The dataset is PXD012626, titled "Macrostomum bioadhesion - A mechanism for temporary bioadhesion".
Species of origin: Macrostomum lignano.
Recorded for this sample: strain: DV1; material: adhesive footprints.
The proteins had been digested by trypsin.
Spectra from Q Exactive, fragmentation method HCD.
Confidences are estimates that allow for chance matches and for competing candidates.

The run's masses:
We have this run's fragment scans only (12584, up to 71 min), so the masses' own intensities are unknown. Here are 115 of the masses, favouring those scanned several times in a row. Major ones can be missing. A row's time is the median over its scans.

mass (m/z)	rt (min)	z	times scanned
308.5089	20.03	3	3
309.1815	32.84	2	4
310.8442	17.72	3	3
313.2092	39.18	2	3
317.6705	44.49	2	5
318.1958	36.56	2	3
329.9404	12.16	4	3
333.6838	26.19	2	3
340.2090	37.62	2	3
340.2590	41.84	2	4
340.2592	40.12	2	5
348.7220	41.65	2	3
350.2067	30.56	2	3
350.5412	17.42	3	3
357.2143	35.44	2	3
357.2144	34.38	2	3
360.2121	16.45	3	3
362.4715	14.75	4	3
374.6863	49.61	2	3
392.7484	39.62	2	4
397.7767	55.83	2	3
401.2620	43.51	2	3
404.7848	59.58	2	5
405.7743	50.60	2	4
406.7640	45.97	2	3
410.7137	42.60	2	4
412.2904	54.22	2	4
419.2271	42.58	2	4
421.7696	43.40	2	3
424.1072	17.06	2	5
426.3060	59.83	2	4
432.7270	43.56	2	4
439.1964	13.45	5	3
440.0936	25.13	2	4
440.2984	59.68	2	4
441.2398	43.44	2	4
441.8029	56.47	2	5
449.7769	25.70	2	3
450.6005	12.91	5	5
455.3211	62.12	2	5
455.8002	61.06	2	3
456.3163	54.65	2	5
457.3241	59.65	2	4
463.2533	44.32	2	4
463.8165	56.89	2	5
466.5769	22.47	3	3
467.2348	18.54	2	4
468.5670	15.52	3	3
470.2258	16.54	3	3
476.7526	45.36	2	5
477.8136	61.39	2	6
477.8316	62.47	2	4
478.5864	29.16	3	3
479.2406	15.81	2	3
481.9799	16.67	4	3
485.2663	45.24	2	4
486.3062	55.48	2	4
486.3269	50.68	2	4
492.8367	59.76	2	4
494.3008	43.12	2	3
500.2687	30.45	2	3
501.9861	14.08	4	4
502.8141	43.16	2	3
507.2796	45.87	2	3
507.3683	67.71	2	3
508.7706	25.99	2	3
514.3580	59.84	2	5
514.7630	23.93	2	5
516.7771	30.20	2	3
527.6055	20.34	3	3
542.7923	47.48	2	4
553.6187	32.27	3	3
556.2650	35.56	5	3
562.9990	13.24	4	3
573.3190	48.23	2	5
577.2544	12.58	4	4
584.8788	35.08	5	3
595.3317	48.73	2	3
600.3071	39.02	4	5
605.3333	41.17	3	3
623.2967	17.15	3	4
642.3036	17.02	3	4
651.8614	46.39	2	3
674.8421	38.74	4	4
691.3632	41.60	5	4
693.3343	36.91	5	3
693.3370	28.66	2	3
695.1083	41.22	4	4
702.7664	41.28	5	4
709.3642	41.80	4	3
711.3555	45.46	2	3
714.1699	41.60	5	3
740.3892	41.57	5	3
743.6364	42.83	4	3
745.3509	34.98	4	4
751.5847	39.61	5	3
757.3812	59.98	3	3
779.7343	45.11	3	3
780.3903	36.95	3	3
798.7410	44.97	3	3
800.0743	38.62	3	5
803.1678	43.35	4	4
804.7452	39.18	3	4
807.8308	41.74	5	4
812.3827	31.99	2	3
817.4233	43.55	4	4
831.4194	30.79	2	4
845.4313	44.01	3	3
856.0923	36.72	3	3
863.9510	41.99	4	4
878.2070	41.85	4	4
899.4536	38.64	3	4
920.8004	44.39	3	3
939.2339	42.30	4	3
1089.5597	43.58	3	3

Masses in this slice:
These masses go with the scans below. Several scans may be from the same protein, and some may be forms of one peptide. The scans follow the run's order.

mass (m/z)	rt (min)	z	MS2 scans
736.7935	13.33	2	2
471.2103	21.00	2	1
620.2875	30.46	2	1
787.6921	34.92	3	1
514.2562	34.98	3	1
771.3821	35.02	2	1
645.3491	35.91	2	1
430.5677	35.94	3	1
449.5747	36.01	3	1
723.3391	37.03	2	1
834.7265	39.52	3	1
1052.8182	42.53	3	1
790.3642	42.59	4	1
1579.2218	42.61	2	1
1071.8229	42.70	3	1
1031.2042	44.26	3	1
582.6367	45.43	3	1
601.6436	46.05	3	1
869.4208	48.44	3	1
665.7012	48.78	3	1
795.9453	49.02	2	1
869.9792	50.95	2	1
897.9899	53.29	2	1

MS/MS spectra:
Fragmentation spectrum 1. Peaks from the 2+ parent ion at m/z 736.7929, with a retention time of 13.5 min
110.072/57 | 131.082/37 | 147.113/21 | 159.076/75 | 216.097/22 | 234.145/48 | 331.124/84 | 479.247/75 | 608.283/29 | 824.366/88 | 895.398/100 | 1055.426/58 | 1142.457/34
Leading candidate: TGGDSC[Carbamidomethyl]ASEESSASK
Certainty: 0.99
Protein: SCO-spondin (BOX15_Mlig000138g1, A0A267FNX5)
Labelled peaks:
m/z 147.113: y1 +K
m/z 234.145: y2 +S
m/z 479.247: y5 +SSA
m/z 608.283: y6 +E
m/z 824.366: y8 +SE
m/z 895.398: y9 +A
m/z 1055.426: y10 +C[Carbamidomethyl]
m/z 1142.457: y11 +S
m/z 159.076: b2 +TG
m/z 216.097: b3 +G
m/z 331.124: b4 +D
m/z 131.082: a2

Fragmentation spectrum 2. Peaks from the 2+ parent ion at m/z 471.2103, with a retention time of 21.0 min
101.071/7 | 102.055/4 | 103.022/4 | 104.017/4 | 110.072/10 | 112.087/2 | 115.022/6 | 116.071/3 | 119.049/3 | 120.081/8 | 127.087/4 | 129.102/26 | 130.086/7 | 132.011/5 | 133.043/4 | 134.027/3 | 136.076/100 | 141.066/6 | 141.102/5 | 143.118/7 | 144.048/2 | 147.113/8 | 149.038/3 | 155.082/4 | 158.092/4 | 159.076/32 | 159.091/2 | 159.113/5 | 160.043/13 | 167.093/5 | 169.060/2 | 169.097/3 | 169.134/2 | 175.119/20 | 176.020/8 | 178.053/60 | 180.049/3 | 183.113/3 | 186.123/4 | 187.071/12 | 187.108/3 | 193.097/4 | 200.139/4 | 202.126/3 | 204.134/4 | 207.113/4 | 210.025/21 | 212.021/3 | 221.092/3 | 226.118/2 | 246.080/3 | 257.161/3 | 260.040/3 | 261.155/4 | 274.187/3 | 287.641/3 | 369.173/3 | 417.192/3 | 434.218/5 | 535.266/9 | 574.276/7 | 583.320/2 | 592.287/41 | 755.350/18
Leading candidate: DAYGTC[Carbamidomethyl]VR
Certainty: 0.99
Protein: SCO-spondin (BOX15_Mlig000138g1, A0A267FNX5)
Labelled peaks:
m/z 175.119: y1 +R
m/z 274.187: y2 +V
m/z 434.218: y3 +C[Carbamidomethyl]
m/z 535.266: y4 +T
m/z 592.287: y5 +G
m/z 755.350: y6 +Y
m/z 187.071: b2 +DA
m/z 158.092: y1-NH3
m/z 257.161: y2-NH3
m/z 417.192: y3-NH3
m/z 574.276: y5-H2O
m/z 287.641: y5-H2O(2+)
m/z 369.173: y6-H2O(2+)
m/z 169.060: b2-H2O
m/z 159.076: a2
m/z 193.097: internal-YG-CO
m/z 221.092: internal-YG
m/z 112.087: imm R-NH3
m/z 133.043: imm C(cam)
m/z 136.076: imm Y

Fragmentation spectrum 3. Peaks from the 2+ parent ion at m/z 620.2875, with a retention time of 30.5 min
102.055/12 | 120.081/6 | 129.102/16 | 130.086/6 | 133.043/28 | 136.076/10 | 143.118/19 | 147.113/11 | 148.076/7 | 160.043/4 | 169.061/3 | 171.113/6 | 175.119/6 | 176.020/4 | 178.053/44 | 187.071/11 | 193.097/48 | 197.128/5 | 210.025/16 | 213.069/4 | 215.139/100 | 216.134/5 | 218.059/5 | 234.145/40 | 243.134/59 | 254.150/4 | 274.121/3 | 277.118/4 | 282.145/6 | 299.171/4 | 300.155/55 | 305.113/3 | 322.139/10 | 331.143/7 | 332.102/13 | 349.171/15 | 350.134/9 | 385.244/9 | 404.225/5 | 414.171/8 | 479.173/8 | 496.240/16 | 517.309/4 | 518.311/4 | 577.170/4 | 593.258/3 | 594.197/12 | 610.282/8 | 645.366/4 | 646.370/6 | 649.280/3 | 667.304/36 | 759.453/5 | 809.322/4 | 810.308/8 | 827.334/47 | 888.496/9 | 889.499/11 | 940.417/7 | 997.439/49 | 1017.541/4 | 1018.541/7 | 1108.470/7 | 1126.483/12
Leading candidate: IEGLC[Carbamidomethyl]GNFDSK
Certainty: 0.99
Protein: SCO-spondin (BOX15_Mlig000138g1, A0A267FNX5)
Labelled peaks:
m/z 147.113: y1 +K
m/z 234.145: y2 +S
m/z 349.171: y3 +D
m/z 496.240: y4 +F
m/z 610.282: y5 +N
m/z 667.304: y6 +G
m/z 827.334: y7 +C[Carbamidomethyl]
m/z 414.171: y7(2+)
m/z 940.417: y8 +L
m/z 997.439: y9 +G
m/z 1126.483: y10 +E
m/z 243.134: b2 +IE
m/z 300.155: b3 +G
m/z 129.102: y1-H2O
m/z 130.086: y1-NH3
m/z 216.134: y2-H2O
m/z 593.258: y5-NH3
m/z 809.322: y7-H2O
m/z 810.308: y7-NH3
m/z 1108.470: y10-H2O
m/z 282.145: b3-H2O
m/z 215.139: a2
m/z 143.118: internal-GL-CO
m/z 169.061: internal-EG-H2O
m/z 171.113: internal-GL
m/z 187.071: internal-EG
m/z 218.059: internal-C[Carbamidomethyl]G
m/z 274.121: internal-LC[Carbamidomethyl]
m/z 331.143: internal-GLC[Carbamidomethyl]
m/z 332.102: internal-C[Carbamidomethyl]GN
m/z 350.134: internal-FDS
m/z 479.173: internal-C[Carbamidomethyl]GNF
m/z 102.055: imm E
m/z 120.081: imm F
m/z 133.043: imm C(cam)

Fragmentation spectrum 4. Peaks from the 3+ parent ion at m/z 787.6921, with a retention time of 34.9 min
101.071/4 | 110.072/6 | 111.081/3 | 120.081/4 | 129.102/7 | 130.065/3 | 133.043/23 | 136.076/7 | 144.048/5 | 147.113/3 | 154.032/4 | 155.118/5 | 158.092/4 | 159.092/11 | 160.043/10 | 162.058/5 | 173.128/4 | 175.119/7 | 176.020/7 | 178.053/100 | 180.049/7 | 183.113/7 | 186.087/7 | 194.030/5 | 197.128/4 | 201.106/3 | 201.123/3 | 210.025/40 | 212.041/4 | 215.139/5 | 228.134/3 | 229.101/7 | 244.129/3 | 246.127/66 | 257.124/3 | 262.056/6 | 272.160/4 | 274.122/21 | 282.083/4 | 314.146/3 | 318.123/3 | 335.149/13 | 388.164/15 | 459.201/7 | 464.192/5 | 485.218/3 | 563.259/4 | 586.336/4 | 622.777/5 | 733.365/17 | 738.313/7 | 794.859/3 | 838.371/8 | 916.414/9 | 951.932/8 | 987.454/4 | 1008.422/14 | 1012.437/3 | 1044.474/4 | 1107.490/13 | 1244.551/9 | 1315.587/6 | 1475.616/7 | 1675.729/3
Leading candidate: C[Carbamidomethyl]LNAAGVSIC[Carbamidomethyl]AHVC[Carbamidomethyl]DGIVEC[Carbamidomethyl]R
Certainty: 0.99
Protein: SCO-spondin (BOX15_Mlig000138g1, A0A267FNX5)
Labelled peaks:
m/z 175.119: y1 +R
m/z 335.149: y2 +C[Carbamidomethyl]
m/z 464.192: y3 +E
m/z 563.259: y4 +V
m/z 733.365: y6 +GI
m/z 1008.422: y8 +C[Carbamidomethyl]D
m/z 1107.490: y9 +V
m/z 1244.551: y10 +H
m/z 622.777: y10(2+)
m/z 1315.587: y11 +A
m/z 1475.616: y12 +C[Carbamidomethyl]
m/z 738.313: y12(2+)
m/z 794.859: y13(2+) +I
m/z 1675.729: y14 +S
m/z 838.371: y14(2+)
m/z 916.414: y16(2+) +GV
m/z 951.932: y17(2+) +A
m/z 987.454: y18(2+) +A
m/z 1044.474: y19(2+) +N
m/z 274.122: b2 +C[Carbamidomethyl]L
m/z 388.164: b3 +N
m/z 459.201: b4 +A
m/z 158.092: y1-NH3
m/z 318.123: y2-NH3
m/z 133.043: a1
m/z 246.127: a2
m/z 173.128: internal-SI-CO
m/z 183.113: internal-SI-H2O
m/z 186.087: internal-NA
m/z 201.123: internal-SI
m/z 228.134: internal-LN
m/z 244.129: internal-GVS
m/z 257.124: internal-NAA
m/z 314.146: internal-NAAG
m/z 110.072: imm H

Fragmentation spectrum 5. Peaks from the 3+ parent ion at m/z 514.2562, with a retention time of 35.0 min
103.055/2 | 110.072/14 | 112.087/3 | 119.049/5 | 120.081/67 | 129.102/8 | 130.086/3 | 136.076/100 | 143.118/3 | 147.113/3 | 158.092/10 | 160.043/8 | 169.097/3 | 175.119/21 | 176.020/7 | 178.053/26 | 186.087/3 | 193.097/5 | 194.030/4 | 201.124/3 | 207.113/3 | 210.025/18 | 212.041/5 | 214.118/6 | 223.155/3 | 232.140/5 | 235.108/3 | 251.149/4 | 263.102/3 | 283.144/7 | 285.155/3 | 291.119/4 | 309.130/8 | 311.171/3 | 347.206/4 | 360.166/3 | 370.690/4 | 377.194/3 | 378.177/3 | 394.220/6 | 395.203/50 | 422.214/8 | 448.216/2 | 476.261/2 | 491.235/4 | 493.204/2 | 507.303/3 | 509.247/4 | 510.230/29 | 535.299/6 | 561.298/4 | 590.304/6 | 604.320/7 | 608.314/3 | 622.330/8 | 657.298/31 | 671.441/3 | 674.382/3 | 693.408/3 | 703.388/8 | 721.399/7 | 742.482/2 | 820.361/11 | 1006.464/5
Leading candidate: IGNHLSVYFDGYR
Certainty: 0.99
Protein: SCO-spondin (BOX15_Mlig000138g1, A0A267FNX5)
Labelled peaks:
m/z 175.119: y1 +R
m/z 395.203: y3 +GY
m/z 510.230: y4 +D
m/z 657.298: y5 +F
m/z 820.361: y6 +Y
m/z 1006.464: y8 +SV
m/z 285.155: b3 +IGN
m/z 422.214: b4 +H
m/z 535.299: b5 +L
m/z 622.330: b6 +S
m/z 721.399: b7 +V
m/z 158.092: y1-NH3
m/z 377.194: y3-H2O
m/z 378.177: y3-NH3
m/z 493.204: y4-NH3
m/z 604.320: b6-H2O
m/z 703.388: b7-H2O
m/z 143.118: a2
m/z 394.220: a4
m/z 507.303: a5
m/z 693.408: a7
m/z 201.124: internal-LS
m/z 223.155: internal-HL-CO
m/z 235.108: internal-FD-CO
m/z 251.149: internal-HL
m/z 263.102: internal-FD
m/z 309.130: internal-GNH
m/z 110.072: imm H
m/z 112.087: imm R-NH3
m/z 120.081: imm F
m/z 136.076: imm Y

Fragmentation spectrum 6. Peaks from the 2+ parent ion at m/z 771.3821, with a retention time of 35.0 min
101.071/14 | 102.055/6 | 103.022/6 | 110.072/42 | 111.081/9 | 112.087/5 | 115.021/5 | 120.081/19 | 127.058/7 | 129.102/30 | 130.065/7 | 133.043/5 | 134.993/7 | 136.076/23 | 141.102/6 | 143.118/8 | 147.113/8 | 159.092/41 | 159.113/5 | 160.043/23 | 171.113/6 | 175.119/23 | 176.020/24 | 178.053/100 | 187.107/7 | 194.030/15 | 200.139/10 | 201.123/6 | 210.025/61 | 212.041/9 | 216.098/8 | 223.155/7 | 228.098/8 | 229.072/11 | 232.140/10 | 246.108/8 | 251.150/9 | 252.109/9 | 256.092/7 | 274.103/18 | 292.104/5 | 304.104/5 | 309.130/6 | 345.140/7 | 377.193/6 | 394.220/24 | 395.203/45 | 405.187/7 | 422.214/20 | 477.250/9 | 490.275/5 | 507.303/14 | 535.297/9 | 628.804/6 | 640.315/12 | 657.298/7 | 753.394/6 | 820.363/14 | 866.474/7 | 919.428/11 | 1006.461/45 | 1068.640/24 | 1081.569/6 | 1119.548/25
Leading candidate: IGNHLSVYFDGYR selected as M+1
Certainty: 0.99
Protein: SCO-spondin (BOX15_Mlig000138g1, A0A267FNX5)
Labelled peaks:
m/z 175.119: y1 +R
m/z 395.203: y3 +GY
m/z 657.298: y5 +FD
m/z 820.363: y6 +Y
m/z 919.428: y7 +V
m/z 1006.461: y8 +S
m/z 1119.548: y9 +L
m/z 628.804: y10(2+) +H
m/z 171.113: b2 +IG
m/z 422.214: b4 +NH
m/z 535.297: b5 +L
m/z 377.193: y3-H2O
m/z 405.187: b4-NH3
m/z 143.118: a2
m/z 394.220: a4
m/z 507.303: a5
m/z 309.130: internal-GNH
m/z 110.072: imm H
m/z 112.087: imm R-NH3
m/z 120.081: imm F
m/z 136.076: imm Y

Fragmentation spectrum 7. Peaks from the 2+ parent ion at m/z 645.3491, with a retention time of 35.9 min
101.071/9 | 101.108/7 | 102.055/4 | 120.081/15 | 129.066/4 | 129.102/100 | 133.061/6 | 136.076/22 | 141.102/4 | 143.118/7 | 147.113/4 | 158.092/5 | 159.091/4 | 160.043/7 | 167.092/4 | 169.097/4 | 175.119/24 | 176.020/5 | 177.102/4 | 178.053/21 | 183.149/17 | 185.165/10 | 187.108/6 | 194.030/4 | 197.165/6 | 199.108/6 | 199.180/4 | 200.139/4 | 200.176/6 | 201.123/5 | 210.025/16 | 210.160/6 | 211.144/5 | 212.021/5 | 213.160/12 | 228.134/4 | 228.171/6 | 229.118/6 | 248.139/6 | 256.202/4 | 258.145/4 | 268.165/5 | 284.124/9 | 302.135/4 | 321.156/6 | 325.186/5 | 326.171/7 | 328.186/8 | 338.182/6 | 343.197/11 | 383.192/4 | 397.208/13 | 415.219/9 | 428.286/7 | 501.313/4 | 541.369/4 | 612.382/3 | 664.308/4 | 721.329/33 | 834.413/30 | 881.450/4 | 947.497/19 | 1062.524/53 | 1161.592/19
Leading candidate: KVDILGYYYR
Certainty: 0.99
Protein: SCO-spondin (BOX15_Mlig000138g1, A0A267FNX5)
Labelled peaks:
m/z 175.119: y1 +R
m/z 338.182: y2 +Y
m/z 664.308: y4 +YY
m/z 721.329: y5 +G
m/z 834.413: y6 +L
m/z 947.497: y7 +I
m/z 1062.524: y8 +D
m/z 1161.592: y9 +V
m/z 228.171: b2 +KV
m/z 343.197: b3 +D
m/z 158.092: y1-NH3
m/z 321.156: y2-NH3
m/z 210.160: b2-H2O
m/z 211.144: b2-NH3
m/z 325.186: b3-H2O
m/z 326.171: b3-NH3
m/z 101.108: a1
m/z 200.176: a2
m/z 201.123: internal-DI-CO
m/z 229.118: internal-DI
m/z 328.186: internal-VDI
m/z 136.076: imm Y

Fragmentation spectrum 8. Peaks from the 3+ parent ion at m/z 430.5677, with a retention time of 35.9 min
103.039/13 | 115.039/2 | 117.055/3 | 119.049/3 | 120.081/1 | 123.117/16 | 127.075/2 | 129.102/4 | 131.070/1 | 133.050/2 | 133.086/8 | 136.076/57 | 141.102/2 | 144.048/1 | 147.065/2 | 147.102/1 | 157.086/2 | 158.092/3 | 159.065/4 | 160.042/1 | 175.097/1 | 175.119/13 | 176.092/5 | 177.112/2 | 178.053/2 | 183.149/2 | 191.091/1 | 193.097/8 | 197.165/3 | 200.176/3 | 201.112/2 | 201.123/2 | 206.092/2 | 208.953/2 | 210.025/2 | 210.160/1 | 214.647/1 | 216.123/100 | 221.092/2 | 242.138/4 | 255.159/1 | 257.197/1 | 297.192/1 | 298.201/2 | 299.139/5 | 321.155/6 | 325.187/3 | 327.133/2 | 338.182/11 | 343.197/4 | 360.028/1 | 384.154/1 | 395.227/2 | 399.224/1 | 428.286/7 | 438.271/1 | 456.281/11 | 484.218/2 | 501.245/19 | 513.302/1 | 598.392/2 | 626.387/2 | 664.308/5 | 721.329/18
The same neutral mass as scan 7, in a different charge state and at about the same time. The peaks in common include scan 7's b3, y1, y2, y4 and y5.
Leading candidate: KVDILGYYYR
Certainty: 0.99
Protein: SCO-spondin (BOX15_Mlig000138g1, A0A267FNX5)
Labelled peaks:
m/z 175.119: y1 +R
m/z 338.182: y2 +Y
m/z 501.245: y3 +Y
m/z 664.308: y4 +Y
m/z 721.329: y5 +G
m/z 343.197: b3 +KVD
m/z 456.281: b4 +I
m/z 626.387: b6 +LG
m/z 395.227: b7(2+) +Y
m/z 158.092: y1-NH3
m/z 321.155: y2-NH3
m/z 484.218: y3-NH3
m/z 210.160: b2-H2O
m/z 325.187: b3-H2O
m/z 438.271: b4-H2O
m/z 200.176: a2
m/z 428.286: a4
m/z 598.392: a6
m/z 193.097: internal-GY-CO
m/z 221.092: internal-GY
m/z 299.139: internal-YY-CO
m/z 327.133: internal-YY
m/z 384.154: internal-GYY
m/z 399.224: internal-DILG
m/z 136.076: imm Y

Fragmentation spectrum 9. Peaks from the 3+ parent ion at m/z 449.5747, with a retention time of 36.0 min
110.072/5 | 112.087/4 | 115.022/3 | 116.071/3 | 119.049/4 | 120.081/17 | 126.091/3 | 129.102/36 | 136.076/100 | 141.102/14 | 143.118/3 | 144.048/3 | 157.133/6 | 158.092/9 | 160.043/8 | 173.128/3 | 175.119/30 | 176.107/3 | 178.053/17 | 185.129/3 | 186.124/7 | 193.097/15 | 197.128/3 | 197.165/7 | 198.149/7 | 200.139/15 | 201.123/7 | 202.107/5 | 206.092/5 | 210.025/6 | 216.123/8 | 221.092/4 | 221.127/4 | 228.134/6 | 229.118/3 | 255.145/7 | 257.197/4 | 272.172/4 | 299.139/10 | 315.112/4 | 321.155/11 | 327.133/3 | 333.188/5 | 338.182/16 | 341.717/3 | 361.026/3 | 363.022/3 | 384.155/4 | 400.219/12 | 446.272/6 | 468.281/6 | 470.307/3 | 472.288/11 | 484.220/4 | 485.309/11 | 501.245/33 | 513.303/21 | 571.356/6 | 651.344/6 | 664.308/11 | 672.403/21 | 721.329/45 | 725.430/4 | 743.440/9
Against scan 7, the neutral mass is about 57.02 Da heavier. The peaks in common include that scan's y1, y2, y4 and y5. Shifted by that mass: scan 7's b3 to 400.219.
Leading candidate: [Carbamidomethyl]-KVDILGYYYR
Certainty: 0.50
Lower-ranked matches: KVD[Carbamidomethyl]ILGYYYR (confidence 0.20); K[Carbamidomethyl]VDILGYYYR (confidence 0.05)
The site of the modification is ambiguous.
Protein: SCO-spondin (BOX15_Mlig000138g1, A0A267FNX5), if the peptide is right
Labelled peaks, taking the likeliest candidate:
m/z 175.119: y1 +R
m/z 338.182: y2 +Y
m/z 501.245: y3 +Y
m/z 664.308: y4 +Y
m/z 721.329: y5 +G
m/z 186.124: b1 +[Carbamidomethyl]-K
m/z 400.219: b3 +VD
m/z 513.303: b4 +I
m/z 158.092: y1-NH3
m/z 321.155: y2-NH3
m/z 484.220: y3-NH3
m/z 257.197: a2
m/z 485.309: a4
m/z 193.097: internal-GY-CO
m/z 201.123: internal-DI-CO
m/z 221.092: internal-GY
m/z 229.118: internal-DI
m/z 299.139: internal-YY-CO
m/z 327.133: internal-YY
m/z 384.155: internal-GYY
m/z 112.087: imm R-NH3
m/z 136.076: imm Y

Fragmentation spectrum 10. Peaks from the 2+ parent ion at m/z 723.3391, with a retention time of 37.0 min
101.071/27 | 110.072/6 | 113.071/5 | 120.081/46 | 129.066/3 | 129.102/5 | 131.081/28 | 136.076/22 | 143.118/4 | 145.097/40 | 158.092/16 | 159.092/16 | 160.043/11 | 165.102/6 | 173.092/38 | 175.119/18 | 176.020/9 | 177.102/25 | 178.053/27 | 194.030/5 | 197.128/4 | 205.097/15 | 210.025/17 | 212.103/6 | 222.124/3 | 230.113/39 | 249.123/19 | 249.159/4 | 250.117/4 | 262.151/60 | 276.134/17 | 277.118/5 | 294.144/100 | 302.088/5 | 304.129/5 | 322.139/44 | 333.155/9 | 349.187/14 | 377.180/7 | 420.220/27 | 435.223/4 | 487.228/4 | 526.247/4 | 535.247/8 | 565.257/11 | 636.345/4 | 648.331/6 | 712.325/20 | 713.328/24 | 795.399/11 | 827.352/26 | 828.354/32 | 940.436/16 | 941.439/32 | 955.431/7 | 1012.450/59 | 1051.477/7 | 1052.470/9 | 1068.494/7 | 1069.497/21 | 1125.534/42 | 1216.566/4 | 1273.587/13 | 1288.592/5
Leading candidate: TAGFQIDFSTDSR selected as M+1
Certainty: 0.99
Protein: SCO-spondin (BOX15_Mlig000138g1, A0A267FNX5)
Labelled peaks:
m/z 175.119: y1 +R
m/z 262.151: y2 +S
m/z 565.257: y5 +STD
m/z 712.325: y6 +F
m/z 827.352: y7 +D
m/z 940.436: y8 +I
m/z 173.092: b2 +TA
m/z 230.113: b3 +G
m/z 377.180: b4 +F
m/z 1068.494: b10
m/z 158.092: y1-NH3
m/z 212.103: b3-H2O
m/z 487.228: b5-H2O
m/z 1051.477: b10-NH3
m/z 145.097: a2
m/z 349.187: a4
m/z 276.134: internal-AGF
m/z 333.155: internal-GFQ
m/z 101.071: imm Q
m/z 120.081: imm F
m/z 713.328: y6 M+1
m/z 828.354: y7 M+1
m/z 941.439: y8 M+1
m/z 1069.497: b10 M+1

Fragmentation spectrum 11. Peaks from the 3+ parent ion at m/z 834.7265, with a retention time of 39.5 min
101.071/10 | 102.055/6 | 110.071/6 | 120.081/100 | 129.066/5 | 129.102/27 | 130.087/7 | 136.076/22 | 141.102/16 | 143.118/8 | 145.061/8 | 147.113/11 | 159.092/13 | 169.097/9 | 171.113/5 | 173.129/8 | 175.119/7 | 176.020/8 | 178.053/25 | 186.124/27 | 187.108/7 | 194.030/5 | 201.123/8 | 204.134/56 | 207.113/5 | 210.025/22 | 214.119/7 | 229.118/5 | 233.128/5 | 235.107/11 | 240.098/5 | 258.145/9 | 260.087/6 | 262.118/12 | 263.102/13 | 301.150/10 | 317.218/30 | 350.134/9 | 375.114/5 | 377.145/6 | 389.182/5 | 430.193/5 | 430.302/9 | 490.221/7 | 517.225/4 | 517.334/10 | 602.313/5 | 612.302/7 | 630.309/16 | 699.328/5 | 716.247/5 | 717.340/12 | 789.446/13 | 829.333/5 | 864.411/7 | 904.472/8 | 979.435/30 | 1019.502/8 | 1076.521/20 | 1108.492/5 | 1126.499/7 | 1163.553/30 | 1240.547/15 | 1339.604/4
Leading candidate: [Carbamidomethyl]-KDESISFDFNVSGDDGSQSIIGK
Certainty: 0.80
Lower-ranked matches: K[Carbamidomethyl]DESISFDFNVSGDDGSQSIIGK (confidence 0.05)
The site of the modification is ambiguous.
Protein: SCO-spondin (BOX15_Mlig000138g1, A0A267FNX5)
Labelled peaks, taking the likeliest candidate:
m/z 147.113: y1 +K
m/z 204.134: y2 +G
m/z 317.218: y3 +I
m/z 430.302: y4 +I
m/z 517.334: y5 +S
m/z 789.446: y8 +GSQ
m/z 904.472: y9 +D
m/z 1019.502: y10 +D
m/z 1076.521: y11 +G
m/z 1163.553: y12 +S
m/z 186.124: b1 +[Carbamidomethyl]-K
m/z 301.150: b2 +D
m/z 430.193: b3 +E
m/z 517.225: b4 +S
m/z 630.309: b5 +I
m/z 717.340: b6 +S
m/z 864.411: b7 +F
m/z 979.435: b8 +D
m/z 490.221: b8(2+)
m/z 1126.499: b9 +F
m/z 1240.547: b10 +N
m/z 1339.604: b11 +V
m/z 129.102: y1-H2O
m/z 130.087: y1-NH3
m/z 187.108: y2-NH3
m/z 612.302: b5-H2O
m/z 699.328: b6-H2O
m/z 1108.492: b9-H2O
m/z 602.313: a5
m/z 143.118: internal-IG-CO
m/z 145.061: internal-SG
m/z 171.113: internal-IG
m/z 173.129: internal-SI-CO
m/z 201.123: internal-SI
m/z 207.113: internal-SF-CO
m/z 214.119: internal-NV
m/z 235.107: internal-SF
m/z 260.087: internal-SGD
m/z 262.118: internal-FN
m/z 263.102: internal-FD
m/z 350.134: internal-SFD
m/z 375.114: internal-SGDD
m/z 377.145: internal-DFN
m/z 101.071: imm Q
m/z 102.055: imm E
m/z 120.081: imm F

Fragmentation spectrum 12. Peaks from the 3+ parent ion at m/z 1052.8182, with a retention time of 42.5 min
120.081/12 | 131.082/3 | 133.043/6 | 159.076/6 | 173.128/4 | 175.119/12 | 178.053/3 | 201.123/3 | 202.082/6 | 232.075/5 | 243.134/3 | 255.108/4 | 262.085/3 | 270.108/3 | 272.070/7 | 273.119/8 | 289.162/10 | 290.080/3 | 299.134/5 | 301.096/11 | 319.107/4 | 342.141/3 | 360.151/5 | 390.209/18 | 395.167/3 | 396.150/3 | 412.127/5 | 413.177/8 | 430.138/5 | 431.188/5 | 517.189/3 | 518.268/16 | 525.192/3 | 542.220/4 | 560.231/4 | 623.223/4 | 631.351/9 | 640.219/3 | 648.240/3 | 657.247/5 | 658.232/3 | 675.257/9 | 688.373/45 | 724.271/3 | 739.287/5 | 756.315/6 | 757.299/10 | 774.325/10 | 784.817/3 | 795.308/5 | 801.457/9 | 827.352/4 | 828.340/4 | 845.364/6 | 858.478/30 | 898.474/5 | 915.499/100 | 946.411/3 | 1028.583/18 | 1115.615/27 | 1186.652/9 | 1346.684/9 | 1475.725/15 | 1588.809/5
Leading candidate: SANSAEDVATC[Carbamidomethyl]SNNFIEC[Carbamidomethyl]ASIGGLGLQTNR
Certainty: 0.99
Protein: SCO-spondin (BOX15_Mlig000138g1, A0A267FNX5)
Labelled peaks:
m/z 175.119: y1 +R
m/z 289.162: y2 +N
m/z 390.209: y3 +T
m/z 518.268: y4 +Q
m/z 631.351: y5 +L
m/z 688.373: y6 +G
m/z 801.457: y7 +L
m/z 858.478: y8 +G
m/z 915.499: y9 +G
m/z 1028.583: y10 +I
m/z 1115.615: y11 +S
m/z 1186.652: y12 +A
m/z 1346.684: y13 +C[Carbamidomethyl]
m/z 1475.725: y14 +E
m/z 1588.809: y15 +I
m/z 159.076: b2 +SA
m/z 273.119: b3 +N
m/z 360.151: b4 +S
m/z 431.188: b5 +A
m/z 560.231: b6 +E
m/z 675.257: b7 +D
m/z 774.325: b8 +V
m/z 845.364: b9 +A
m/z 946.411: b10 +T
m/z 898.474: y9-NH3
m/z 255.108: b3-H2O
m/z 342.141: b4-H2O
m/z 413.177: b5-H2O
m/z 542.220: b6-H2O
m/z 657.247: b7-H2O
m/z 658.232: b7-NH3
m/z 756.315: b8-H2O
m/z 757.299: b8-NH3
m/z 827.352: b9-H2O
m/z 828.340: b9-NH3
m/z 131.082: a2
m/z 173.128: internal-SI-CO
m/z 201.123: internal-SI
m/z 202.082: internal-NS
m/z 232.075: internal-C[Carbamidomethyl]A
m/z 243.134: internal-IE
m/z 262.085: internal-TC[Carbamidomethyl]
m/z 272.070: internal-EC[Carbamidomethyl]-H2O
m/z 290.080: internal-EC[Carbamidomethyl]
m/z 301.096: internal-C[Carbamidomethyl]AS-H2O
m/z 319.107: internal-C[Carbamidomethyl]AS
m/z 120.081: imm F
m/z 133.043: imm C(cam)

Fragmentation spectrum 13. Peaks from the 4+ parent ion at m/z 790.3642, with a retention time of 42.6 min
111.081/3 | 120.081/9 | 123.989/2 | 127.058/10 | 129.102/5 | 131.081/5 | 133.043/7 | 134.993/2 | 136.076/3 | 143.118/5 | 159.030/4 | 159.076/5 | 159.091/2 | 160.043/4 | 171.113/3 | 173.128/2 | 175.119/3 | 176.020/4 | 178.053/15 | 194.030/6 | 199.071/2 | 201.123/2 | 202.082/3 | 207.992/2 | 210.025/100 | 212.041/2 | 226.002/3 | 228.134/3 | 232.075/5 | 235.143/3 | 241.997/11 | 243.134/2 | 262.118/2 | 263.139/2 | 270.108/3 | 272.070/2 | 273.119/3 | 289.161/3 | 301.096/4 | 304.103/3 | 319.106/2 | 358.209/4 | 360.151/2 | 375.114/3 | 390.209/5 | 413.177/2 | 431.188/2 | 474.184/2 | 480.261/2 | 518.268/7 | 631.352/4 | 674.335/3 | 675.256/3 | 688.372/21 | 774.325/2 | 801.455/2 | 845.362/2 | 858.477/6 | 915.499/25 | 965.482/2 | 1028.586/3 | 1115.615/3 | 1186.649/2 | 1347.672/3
Leading candidate: SANSAEDVATC[Carbamidomethyl]SNNFIEC[Carbamidomethyl]ASIGGLGLQTNR selected as M+2
Certainty: 0.98
Protein: SCO-spondin (BOX15_Mlig000138g1, A0A267FNX5)
Labelled peaks:
m/z 175.119: y1 +R
m/z 289.161: y2 +N
m/z 390.209: y3 +T
m/z 518.268: y4 +Q
m/z 631.352: y5 +L
m/z 688.372: y6 +G
m/z 801.455: y7 +L
m/z 858.477: y8 +G
m/z 915.499: y9 +G
m/z 1028.586: y10 +I
m/z 1115.615: y11 +S
m/z 1186.649: y12 +A
m/z 159.076: b2 +SA
m/z 273.119: b3 +N
m/z 360.151: b4 +S
m/z 431.188: b5 +A
m/z 675.256: b7 +ED
m/z 774.325: b8 +V
m/z 845.362: b9 +A
m/z 413.177: b5-H2O
m/z 131.081: a2
m/z 228.134: internal-IGG
m/z 301.096: internal-C[Carbamidomethyl]AS-H2O
m/z 319.106: internal-C[Carbamidomethyl]AS
m/z 120.081: imm F
m/z 133.043: imm C(cam)

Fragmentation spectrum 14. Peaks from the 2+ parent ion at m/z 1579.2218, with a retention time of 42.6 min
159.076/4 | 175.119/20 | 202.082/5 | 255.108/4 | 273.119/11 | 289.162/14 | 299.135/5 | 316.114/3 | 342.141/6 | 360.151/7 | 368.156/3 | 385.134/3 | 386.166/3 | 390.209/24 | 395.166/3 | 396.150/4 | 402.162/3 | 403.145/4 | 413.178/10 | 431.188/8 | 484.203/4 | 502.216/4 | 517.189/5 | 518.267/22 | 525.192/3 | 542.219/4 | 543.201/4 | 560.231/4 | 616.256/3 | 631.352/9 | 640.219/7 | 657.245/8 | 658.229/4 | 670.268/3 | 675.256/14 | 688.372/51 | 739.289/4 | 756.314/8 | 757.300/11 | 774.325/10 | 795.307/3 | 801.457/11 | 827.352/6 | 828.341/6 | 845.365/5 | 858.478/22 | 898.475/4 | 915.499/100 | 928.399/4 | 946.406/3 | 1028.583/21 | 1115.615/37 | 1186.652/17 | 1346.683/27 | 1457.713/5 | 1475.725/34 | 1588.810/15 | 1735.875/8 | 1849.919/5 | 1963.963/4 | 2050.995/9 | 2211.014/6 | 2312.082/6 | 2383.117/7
Leading candidate: SANSAEDVATC[Carbamidomethyl]SNNFIEC[Carbamidomethyl]ASIGGLGLQTNR selected as M+1
Certainty: 0.99
Protein: SCO-spondin (BOX15_Mlig000138g1, A0A267FNX5)
Labelled peaks:
m/z 175.119: y1 +R
m/z 289.162: y2 +N
m/z 390.209: y3 +T
m/z 518.267: y4 +Q
m/z 631.352: y5 +L
m/z 688.372: y6 +G
m/z 801.457: y7 +L
m/z 858.478: y8 +G
m/z 915.499: y9 +G
m/z 1028.583: y10 +I
m/z 1115.615: y11 +S
m/z 1186.652: y12 +A
m/z 1346.683: y13 +C[Carbamidomethyl]
m/z 1475.725: y14 +E
m/z 1588.810: y15 +I
m/z 1735.875: y16 +F
m/z 1849.919: y17 +N
m/z 1963.963: y18 +N
m/z 2050.995: y19 +S
m/z 2211.014: y20 +C[Carbamidomethyl]
m/z 2312.082: y21 +T
m/z 2383.117: y22 +A
m/z 159.076: b2 +SA
m/z 273.119: b3 +N
m/z 360.151: b4 +S
m/z 431.188: b5 +A
m/z 560.231: b6 +E
m/z 675.256: b7 +D
m/z 774.325: b8 +V
m/z 845.365: b9 +A
m/z 946.406: b10 +T
m/z 898.475: y9-NH3
m/z 1457.713: y14-H2O
m/z 255.108: b3-H2O
m/z 342.141: b4-H2O
m/z 413.178: b5-H2O
m/z 542.219: b6-H2O
m/z 543.201: b6-NH3
m/z 657.245: b7-H2O
m/z 658.229: b7-NH3
m/z 756.314: b8-H2O
m/z 757.300: b8-NH3
m/z 827.352: b9-H2O
m/z 828.341: b9-NH3
m/z 928.399: b10-H2O
m/z 202.082: internal-NS
m/z 316.114: internal-AED
m/z 402.162: internal-NSAE
m/z 403.145: internal-SAED

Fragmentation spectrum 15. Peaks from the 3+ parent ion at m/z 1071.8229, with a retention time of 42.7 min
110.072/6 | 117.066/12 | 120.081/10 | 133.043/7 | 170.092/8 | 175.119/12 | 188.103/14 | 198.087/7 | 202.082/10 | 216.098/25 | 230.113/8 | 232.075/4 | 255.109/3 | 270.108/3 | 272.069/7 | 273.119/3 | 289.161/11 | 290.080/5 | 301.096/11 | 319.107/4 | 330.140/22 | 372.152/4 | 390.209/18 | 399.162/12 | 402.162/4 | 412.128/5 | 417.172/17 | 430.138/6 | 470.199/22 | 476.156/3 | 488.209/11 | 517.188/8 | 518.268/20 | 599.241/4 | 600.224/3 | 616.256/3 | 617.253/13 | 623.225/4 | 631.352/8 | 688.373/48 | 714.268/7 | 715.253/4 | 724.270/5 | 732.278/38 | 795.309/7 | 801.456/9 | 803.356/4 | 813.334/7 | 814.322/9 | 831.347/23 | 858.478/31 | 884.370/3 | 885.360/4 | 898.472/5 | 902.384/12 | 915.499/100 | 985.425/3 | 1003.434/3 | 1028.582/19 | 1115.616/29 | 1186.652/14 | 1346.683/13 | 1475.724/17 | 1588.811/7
Compared with scan 12, this peptide measures about 57.01 Da heavier. The peaks in common include scan 12's y8, y9, y10, y11, y12, y13, y14 and y15. Moved by the same mass: scan 12's b3 to 330.140, b4 to 417.172, b5 to 488.209, b6 to 617.253, b7 to 732.278.
Leading candidate: [Carbamidomethyl]-SANSAEDVATC[Carbamidomethyl]SNNFIEC[Carbamidomethyl]ASIGGLGLQTNR
Certainty: 0.75
Protein: SCO-spondin (BOX15_Mlig000138g1, A0A267FNX5), if the peptide is right
Labelled peaks:
m/z 175.119: y1 +R
m/z 289.161: y2 +N
m/z 390.209: y3 +T
m/z 518.268: y4 +Q
m/z 631.352: y5 +L
m/z 688.373: y6 +G
m/z 801.456: y7 +L
m/z 858.478: y8 +G
m/z 915.499: y9 +G
m/z 1028.582: y10 +I
m/z 1115.616: y11 +S
m/z 1186.652: y12 +A
m/z 1346.683: y13 +C[Carbamidomethyl]
m/z 1475.724: y14 +E
m/z 1588.811: y15 +I
m/z 216.098: b2 +[Carbamidomethyl]-SA
m/z 330.140: b3 +N
m/z 417.172: b4 +S
m/z 488.209: b5 +A
m/z 617.253: b6 +E
m/z 732.278: b7 +D
m/z 831.347: b8 +V
m/z 902.384: b9 +A
m/z 1003.434: b10 +T
m/z 898.472: y9-NH3
m/z 198.087: b2-H2O
m/z 399.162: b4-H2O
m/z 470.199: b5-H2O
m/z 599.241: b6-H2O
m/z 600.224: b6-NH3
m/z 714.268: b7-H2O
m/z 715.253: b7-NH3
m/z 813.334: b8-H2O
m/z 814.322: b8-NH3
m/z 884.370: b9-H2O
m/z 885.360: b9-NH3
m/z 985.425: b10-H2O
m/z 117.066: a1
m/z 188.103: a2
m/z 803.356: a8
m/z 202.082: internal-NS
m/z 230.113: internal-QT
m/z 232.075: internal-C[Carbamidomethyl]A
m/z 255.109: internal-ANS-H2O
m/z 272.069: internal-EC[Carbamidomethyl]-H2O
m/z 273.119: internal-ANS
m/z 290.080: internal-EC[Carbamidomethyl]
m/z 301.096: internal-C[Carbamidomethyl]AS-H2O
m/z 319.107: internal-C[Carbamidomethyl]AS
m/z 402.162: internal-NSAE
m/z 476.156: internal-C[Carbamidomethyl]SNN
m/z 120.081: imm F
m/z 133.043: imm C(cam)

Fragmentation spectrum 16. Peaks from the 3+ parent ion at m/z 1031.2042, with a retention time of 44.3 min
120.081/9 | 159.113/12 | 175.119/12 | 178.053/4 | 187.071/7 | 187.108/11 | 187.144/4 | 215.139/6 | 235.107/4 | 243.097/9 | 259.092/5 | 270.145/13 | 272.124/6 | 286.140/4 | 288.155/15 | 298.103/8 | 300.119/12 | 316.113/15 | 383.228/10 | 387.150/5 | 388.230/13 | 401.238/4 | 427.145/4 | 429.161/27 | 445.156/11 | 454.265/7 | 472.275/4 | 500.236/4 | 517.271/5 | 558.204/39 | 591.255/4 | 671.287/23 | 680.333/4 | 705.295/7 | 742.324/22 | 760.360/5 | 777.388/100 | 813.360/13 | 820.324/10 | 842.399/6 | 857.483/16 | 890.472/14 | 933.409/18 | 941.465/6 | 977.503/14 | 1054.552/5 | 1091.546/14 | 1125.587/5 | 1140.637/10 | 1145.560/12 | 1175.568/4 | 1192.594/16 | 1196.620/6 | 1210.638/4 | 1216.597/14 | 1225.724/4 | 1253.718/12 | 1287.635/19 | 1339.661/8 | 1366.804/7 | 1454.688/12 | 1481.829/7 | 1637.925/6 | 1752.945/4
Leading candidate: SVTLAAGTRPSVIIDGVDFTNSLPYENVR
Certainty: 0.99
Protein: SCO-spondin (BOX15_Mlig000138g1, A0A267FNX5)
Labelled peaks:
m/z 175.119: y1 +R
m/z 388.230: y3 +NV
m/z 517.271: y4 +E
m/z 680.333: y5 +Y
m/z 777.388: y6 +P
m/z 890.472: y7 +L
m/z 977.503: y8 +S
m/z 1091.546: y9 +N
m/z 1192.594: y10 +T
m/z 1339.661: y11 +F
m/z 1454.688: y12 +D
m/z 187.108: b2 +SV
m/z 288.155: b3 +T
m/z 401.238: b4 +L
m/z 472.275: b5 +A
m/z 857.483: b9
m/z 1140.637: b12 +PSV
m/z 1253.718: b13 +I
m/z 1366.804: b14 +I
m/z 1481.829: b15 +D
m/z 1637.925: b17 +GV
m/z 1752.945: b18 +D
m/z 760.360: y6-NH3
m/z 1175.568: y10-NH3
m/z 270.145: b3-H2O
m/z 383.228: b4-H2O
m/z 454.265: b5-H2O
m/z 159.113: a2
m/z 1225.724: a13
m/z 187.144: internal-TL-CO
m/z 215.139: internal-TL
m/z 272.124: internal-DGV
m/z 286.140: internal-IDG
m/z 387.150: internal-DGVD
m/z 120.081: imm F

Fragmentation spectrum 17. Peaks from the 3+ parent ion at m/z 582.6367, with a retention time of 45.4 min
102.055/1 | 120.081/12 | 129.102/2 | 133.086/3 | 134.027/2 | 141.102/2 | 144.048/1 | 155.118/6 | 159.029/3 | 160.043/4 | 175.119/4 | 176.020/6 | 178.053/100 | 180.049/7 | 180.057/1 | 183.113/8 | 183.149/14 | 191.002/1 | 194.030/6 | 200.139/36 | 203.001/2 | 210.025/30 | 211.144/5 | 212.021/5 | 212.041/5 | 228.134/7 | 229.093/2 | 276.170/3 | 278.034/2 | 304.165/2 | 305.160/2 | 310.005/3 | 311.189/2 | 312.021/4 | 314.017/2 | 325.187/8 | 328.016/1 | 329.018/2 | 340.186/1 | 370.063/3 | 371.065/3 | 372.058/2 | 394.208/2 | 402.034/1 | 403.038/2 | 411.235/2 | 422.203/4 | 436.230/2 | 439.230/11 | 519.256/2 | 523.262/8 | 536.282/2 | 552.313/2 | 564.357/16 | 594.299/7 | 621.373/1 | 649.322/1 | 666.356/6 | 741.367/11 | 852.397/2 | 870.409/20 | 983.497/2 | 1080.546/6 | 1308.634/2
Leading candidate: NLPINNPIEFASNFR
Certainty: 0.99
Protein: SCO-spondin (BOX15_Mlig000138g1, A0A267FNX5)
Labelled peaks:
m/z 175.119: y1 +R
m/z 436.230: y3 +NF
m/z 523.262: y4 +S
m/z 594.299: y5 +A
m/z 741.367: y6 +F
m/z 870.409: y7 +E
m/z 983.497: y8 +I
m/z 1080.546: y9 +P
m/z 1308.634: y11 +NN
m/z 228.134: b2 +NL
m/z 325.187: b3 +P
m/z 552.313: b5 +IN
m/z 666.356: b6 +N
m/z 305.160: y2-NH3
m/z 852.397: y7-H2O
m/z 200.139: a2
m/z 340.186: internal-PIE
m/z 439.230: internal-PINN
m/z 536.282: internal-PINNP
m/z 102.055: imm E
m/z 120.081: imm F

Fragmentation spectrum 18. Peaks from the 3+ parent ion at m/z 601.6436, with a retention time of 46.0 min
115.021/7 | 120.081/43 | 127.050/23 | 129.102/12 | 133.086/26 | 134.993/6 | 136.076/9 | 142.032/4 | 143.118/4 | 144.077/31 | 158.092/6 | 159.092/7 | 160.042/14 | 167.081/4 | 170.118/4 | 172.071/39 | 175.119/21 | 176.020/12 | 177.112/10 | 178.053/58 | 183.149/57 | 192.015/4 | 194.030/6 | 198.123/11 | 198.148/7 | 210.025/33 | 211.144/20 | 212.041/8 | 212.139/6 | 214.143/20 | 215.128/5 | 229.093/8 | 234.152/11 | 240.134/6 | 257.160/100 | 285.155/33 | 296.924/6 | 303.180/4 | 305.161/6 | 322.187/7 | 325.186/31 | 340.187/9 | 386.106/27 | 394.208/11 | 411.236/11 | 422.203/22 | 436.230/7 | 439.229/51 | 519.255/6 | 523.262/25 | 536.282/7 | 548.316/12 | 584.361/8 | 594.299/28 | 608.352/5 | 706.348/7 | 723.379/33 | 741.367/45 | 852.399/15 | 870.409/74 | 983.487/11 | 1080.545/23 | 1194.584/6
Relative to scan 17, the neutral mass is about 57.02 Da heavier. Shared peaks include scan 17's y1, y3, y4, y5, y6, y7, y8 and y9. Shifted by that mass: that scan's b2 to 285.155, b6 to 723.379.
Leading candidate: [Carbamidomethyl]-NLPINNPIEFASNFR
Certainty: 0.85
Protein: SCO-spondin (BOX15_Mlig000138g1, A0A267FNX5)
Labelled peaks:
m/z 175.119: y1 +R
m/z 322.187: y2 +F
m/z 436.230: y3 +N
m/z 523.262: y4 +S
m/z 594.299: y5 +A
m/z 741.367: y6 +F
m/z 870.409: y7 +E
m/z 983.487: y8 +I
m/z 1080.545: y9 +P
m/z 1194.584: y10 +N
m/z 172.071: b1 +[Carbamidomethyl]-N
m/z 285.155: b2 +L
m/z 723.379: b6
m/z 158.092: y1-NH3
m/z 305.161: y2-NH3
m/z 852.399: y7-H2O
m/z 706.348: b6-NH3
m/z 144.077: a1
m/z 257.160: a2
m/z 183.149: internal-LP-CO
m/z 211.144: internal-LP
m/z 229.093: internal-NN
m/z 325.186: internal-PIN
m/z 340.187: internal-PIE
m/z 439.229: internal-PINN
m/z 536.282: internal-PINNP
m/z 120.081: imm F

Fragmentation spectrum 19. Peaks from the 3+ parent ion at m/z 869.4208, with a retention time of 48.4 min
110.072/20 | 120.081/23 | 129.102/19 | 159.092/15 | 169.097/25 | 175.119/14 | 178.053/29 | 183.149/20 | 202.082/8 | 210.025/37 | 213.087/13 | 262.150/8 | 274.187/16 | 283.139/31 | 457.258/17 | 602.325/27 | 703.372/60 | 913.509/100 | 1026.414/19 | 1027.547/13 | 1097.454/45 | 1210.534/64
Leading candidate: C[Pyro-carbamidomethyl]FPDLLHC[Carbamidomethyl]ALPANSNPLTAQEVR
Certainty: 0.35
Protein: SCO-spondin (BOX15_Mlig000138g1, A0A267FNX5), if the peptide is right
Labelled peaks:
m/z 175.119: y1 +R
m/z 274.187: y2 +V
m/z 602.325: y5 +AQE
m/z 703.372: y6 +T
m/z 913.509: y8 +PL
m/z 457.258: y8(2+)
m/z 1027.547: y9 +N
m/z 1026.414: b8
m/z 1097.454: b9 +A
m/z 1210.534: b10 +L
m/z 169.097: internal-PA
m/z 202.082: internal-NS
m/z 213.087: internal-PD
m/z 283.139: internal-PAN
m/z 110.072: imm H
m/z 120.081: imm F

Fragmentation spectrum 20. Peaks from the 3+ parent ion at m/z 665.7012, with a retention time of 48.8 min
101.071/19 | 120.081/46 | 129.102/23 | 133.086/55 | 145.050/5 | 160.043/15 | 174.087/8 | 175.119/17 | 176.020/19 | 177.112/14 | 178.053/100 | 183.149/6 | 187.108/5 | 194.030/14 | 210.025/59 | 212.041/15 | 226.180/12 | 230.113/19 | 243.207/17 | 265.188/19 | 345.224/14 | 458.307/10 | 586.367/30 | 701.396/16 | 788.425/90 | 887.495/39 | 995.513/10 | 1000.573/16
Leading candidate: EKFTLFTQLVSDQLGLR
Certainty: 0.99
Protein: SCO-spondin (BOX15_Mlig000138g1, A0A267FNX5)
Labelled peaks:
m/z 175.119: y1 +R
m/z 345.224: y3 +GL
m/z 458.307: y4 +L
m/z 586.367: y5 +Q
m/z 701.396: y6 +D
m/z 788.425: y7 +S
m/z 887.495: y8 +V
m/z 1000.573: y9 +L
m/z 995.513: b8
m/z 187.108: internal-VS
m/z 230.113: internal-TQ
m/z 101.071: imm Q
m/z 120.081: imm F

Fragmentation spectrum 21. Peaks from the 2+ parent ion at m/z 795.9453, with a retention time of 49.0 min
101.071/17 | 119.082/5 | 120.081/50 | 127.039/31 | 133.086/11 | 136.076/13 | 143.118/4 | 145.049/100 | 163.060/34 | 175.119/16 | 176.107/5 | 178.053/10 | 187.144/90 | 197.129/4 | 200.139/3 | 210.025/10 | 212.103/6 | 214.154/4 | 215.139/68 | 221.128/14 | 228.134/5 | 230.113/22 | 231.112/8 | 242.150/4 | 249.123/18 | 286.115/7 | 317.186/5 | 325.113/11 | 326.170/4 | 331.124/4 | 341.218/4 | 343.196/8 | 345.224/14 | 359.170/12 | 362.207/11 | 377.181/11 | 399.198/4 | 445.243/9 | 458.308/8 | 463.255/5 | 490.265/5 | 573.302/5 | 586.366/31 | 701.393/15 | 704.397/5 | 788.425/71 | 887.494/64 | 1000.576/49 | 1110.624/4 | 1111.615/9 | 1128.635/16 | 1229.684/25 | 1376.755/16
Against scan 20, this peptide measures about 404.21 Da lighter. The peaks in common include scan 20's y1, y3, y4, y5, y6, y7, y8 and y9.
Leading candidate: TLFTQLVSDQLGLR
Certainty: 0.99
Protein: SCO-spondin (BOX15_Mlig000138g1, A0A267FNX5)
Labelled peaks:
m/z 175.119: y1 +R
m/z 345.224: y3 +GL
m/z 458.308: y4 +L
m/z 586.366: y5 +Q
m/z 701.393: y6 +D
m/z 788.425: y7 +S
m/z 887.494: y8 +V
m/z 1000.576: y9 +L
m/z 1128.635: y10 +Q
m/z 1229.684: y11 +T
m/z 1376.755: y12 +F
m/z 215.139: b2 +TL
m/z 362.207: b3 +F
m/z 463.255: b4 +T
m/z 704.397: b6 +QL
m/z 1110.624: y10-H2O
m/z 1111.615: y10-NH3
m/z 197.129: b2-H2O
m/z 445.243: b4-H2O
m/z 573.302: b5-H2O
m/z 187.144: a2
m/z 212.103: internal-TQ-H2O
m/z 214.154: internal-QL-CO
m/z 221.128: internal-FT-CO
m/z 230.113: internal-TQ
m/z 231.112: internal-FT-H2O
m/z 242.150: internal-QL
m/z 249.123: internal-FT
m/z 331.124: internal-SDQ
m/z 341.218: internal-QLV
m/z 343.196: internal-TQL
m/z 359.170: internal-FTQ-H2O
m/z 377.181: internal-FTQ
m/z 490.265: internal-LFTQ
m/z 101.071: imm Q
m/z 120.081: imm F

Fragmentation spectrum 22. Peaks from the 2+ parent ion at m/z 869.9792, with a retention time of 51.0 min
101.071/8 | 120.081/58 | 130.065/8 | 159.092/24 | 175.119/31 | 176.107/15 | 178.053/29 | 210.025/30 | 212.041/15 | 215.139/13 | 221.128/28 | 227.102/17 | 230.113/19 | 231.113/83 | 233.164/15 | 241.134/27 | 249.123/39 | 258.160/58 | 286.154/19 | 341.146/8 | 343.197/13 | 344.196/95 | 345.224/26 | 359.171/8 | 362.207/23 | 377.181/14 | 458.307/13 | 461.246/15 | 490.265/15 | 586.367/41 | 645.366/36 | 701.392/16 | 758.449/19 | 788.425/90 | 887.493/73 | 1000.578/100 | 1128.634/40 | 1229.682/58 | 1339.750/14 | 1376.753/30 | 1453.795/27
Leading candidate: FTLFTQLVSDQLGLR selected as M+1
Certainty: 0.99
Protein: SCO-spondin (BOX15_Mlig000138g1, A0A267FNX5)
Labelled peaks:
m/z 175.119: y1 +R
m/z 345.224: y3 +GL
m/z 458.307: y4 +L
m/z 586.367: y5 +Q
m/z 701.392: y6 +D
m/z 788.425: y7 +S
m/z 887.493: y8 +V
m/z 1000.578: y9 +L
m/z 1128.634: y10 +Q
m/z 1229.682: y11 +T
m/z 1376.753: y12 +F
m/z 249.123: b2 +FT
m/z 362.207: b3 +L
m/z 231.113: b2-H2O
m/z 344.196: b3-H2O
m/z 221.128: a2
m/z 215.139: internal-TL
m/z 230.113: internal-TQ
m/z 343.197: internal-TQL
m/z 359.171: internal-FTQ-H2O
m/z 377.181: internal-FTQ
m/z 490.265: internal-LFTQ
m/z 101.071: imm Q
m/z 120.081: imm F

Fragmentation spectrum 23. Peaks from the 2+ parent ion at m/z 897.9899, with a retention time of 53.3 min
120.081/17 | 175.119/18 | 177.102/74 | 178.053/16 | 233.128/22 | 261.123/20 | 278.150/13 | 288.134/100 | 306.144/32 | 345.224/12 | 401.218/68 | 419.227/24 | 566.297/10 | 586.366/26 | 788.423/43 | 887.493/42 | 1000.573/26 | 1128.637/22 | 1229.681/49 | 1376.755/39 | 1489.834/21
Compared with scan 20, the neutral mass is about 200.12 Da lighter. Shared peaks include scan 20's y1, y3, y5, y7, y8 and y9.
Leading candidate: [Carbamidomethyl]-FTLFTQLVSDQLGLR
Certainty: 0.70
Protein: SCO-spondin (BOX15_Mlig000138g1, A0A267FNX5), if the peptide is right
Labelled peaks:
m/z 175.119: y1 +R
m/z 345.224: y3 +GL
m/z 586.366: y5 +QL
m/z 788.423: y7 +SD
m/z 887.493: y8 +V
m/z 1000.573: y9 +L
m/z 1128.637: y10 +Q
m/z 1229.681: y11 +T
m/z 1376.755: y12 +F
m/z 1489.834: y13 +L
m/z 306.144: b2 +[Carbamidomethyl]-FT
m/z 419.227: b3 +L
m/z 566.297: b4 +F
m/z 288.134: b2-H2O
m/z 401.218: b3-H2O
m/z 177.102: a1
m/z 278.150: a2
m/z 120.081: imm F

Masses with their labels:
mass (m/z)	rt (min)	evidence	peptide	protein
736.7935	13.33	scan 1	TGGDSC[Carbamidomethyl]ASEESSASK	SCO-spondin (A0A267FNX5)
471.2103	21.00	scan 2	DAYGTC[Carbamidomethyl]VR	SCO-spondin (A0A267FNX5)
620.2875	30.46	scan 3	IEGLC[Carbamidomethyl]GNFDSK	SCO-spondin (A0A267FNX5)
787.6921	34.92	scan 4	C[Carbamidomethyl]LNAAGVSIC[Carbamidomethyl]AHVC[Carbamidomethyl]DGIVEC[Carbamidomethyl]R	SCO-spondin (A0A267FNX5)
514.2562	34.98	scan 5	IGNHLSVYFDGYR	SCO-spondin (A0A267FNX5)
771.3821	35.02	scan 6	IGNHLSVYFDGYR selected as M+1	SCO-spondin (A0A267FNX5)
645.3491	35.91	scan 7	KVDILGYYYR	SCO-spondin (A0A267FNX5)
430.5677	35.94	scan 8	KVDILGYYYR	SCO-spondin (A0A267FNX5)
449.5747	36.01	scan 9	[Carbamidomethyl]-KVDILGYYYR (uncertain)	SCO-spondin (A0A267FNX5), if the peptide is right
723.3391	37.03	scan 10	TAGFQIDFSTDSR selected as M+1	SCO-spondin (A0A267FNX5)
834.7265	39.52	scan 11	[Carbamidomethyl]-KDESISFDFNVSGDDGSQSIIGK (site uncertain)	SCO-spondin (A0A267FNX5)
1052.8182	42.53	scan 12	SANSAEDVATC[Carbamidomethyl]SNNFIEC[Carbamidomethyl]ASIGGLGLQTNR	SCO-spondin (A0A267FNX5)
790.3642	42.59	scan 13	SANSAEDVATC[Carbamidomethyl]SNNFIEC[Carbamidomethyl]ASIGGLGLQTNR selected as M+2	SCO-spondin (A0A267FNX5)
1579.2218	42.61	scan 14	SANSAEDVATC[Carbamidomethyl]SNNFIEC[Carbamidomethyl]ASIGGLGLQTNR selected as M+1	SCO-spondin (A0A267FNX5)
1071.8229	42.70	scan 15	[Carbamidomethyl]-SANSAEDVATC[Carbamidomethyl]SNNFIEC[Carbamidomethyl]ASIGGLGLQTNR (uncertain)	SCO-spondin (A0A267FNX5), if the peptide is right
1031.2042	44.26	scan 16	SVTLAAGTRPSVIIDGVDFTNSLPYENVR	SCO-spondin (A0A267FNX5)
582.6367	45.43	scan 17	NLPINNPIEFASNFR	SCO-spondin (A0A267FNX5)
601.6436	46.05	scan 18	[Carbamidomethyl]-NLPINNPIEFASNFR	SCO-spondin (A0A267FNX5)
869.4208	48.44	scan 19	C[Pyro-carbamidomethyl]FPDLLHC[Carbamidomethyl]ALPANSNPLTAQEVR (only a guess)	SCO-spondin (A0A267FNX5), if the peptide is right
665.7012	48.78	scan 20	EKFTLFTQLVSDQLGLR	SCO-spondin (A0A267FNX5)
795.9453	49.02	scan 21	TLFTQLVSDQLGLR	SCO-spondin (A0A267FNX5)
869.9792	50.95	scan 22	FTLFTQLVSDQLGLR selected as M+1	SCO-spondin (A0A267FNX5)
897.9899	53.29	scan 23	[Carbamidomethyl]-FTLFTQLVSDQLGLR (uncertain)	SCO-spondin (A0A267FNX5), if the peptide is right

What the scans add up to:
- Scans 1, 2, 3, 4, 5, 6, 7, 8, 10, 11, 12, 13, 14, 16, 17, 18, 20, 21 and 22: 14 peptides of SCO-spondin (BOX15_Mlig000138g1, A0A267FNX5). These scans cover residues 708-736, 753-765, 779-789, 858-867, 898-910, 963-970, 1206-1222, 1262-1291, 1849-1871, 1902-1931 and 2061-2081 of its 5093 residues. Scans 9, 15, 19 and 23 may belong here too.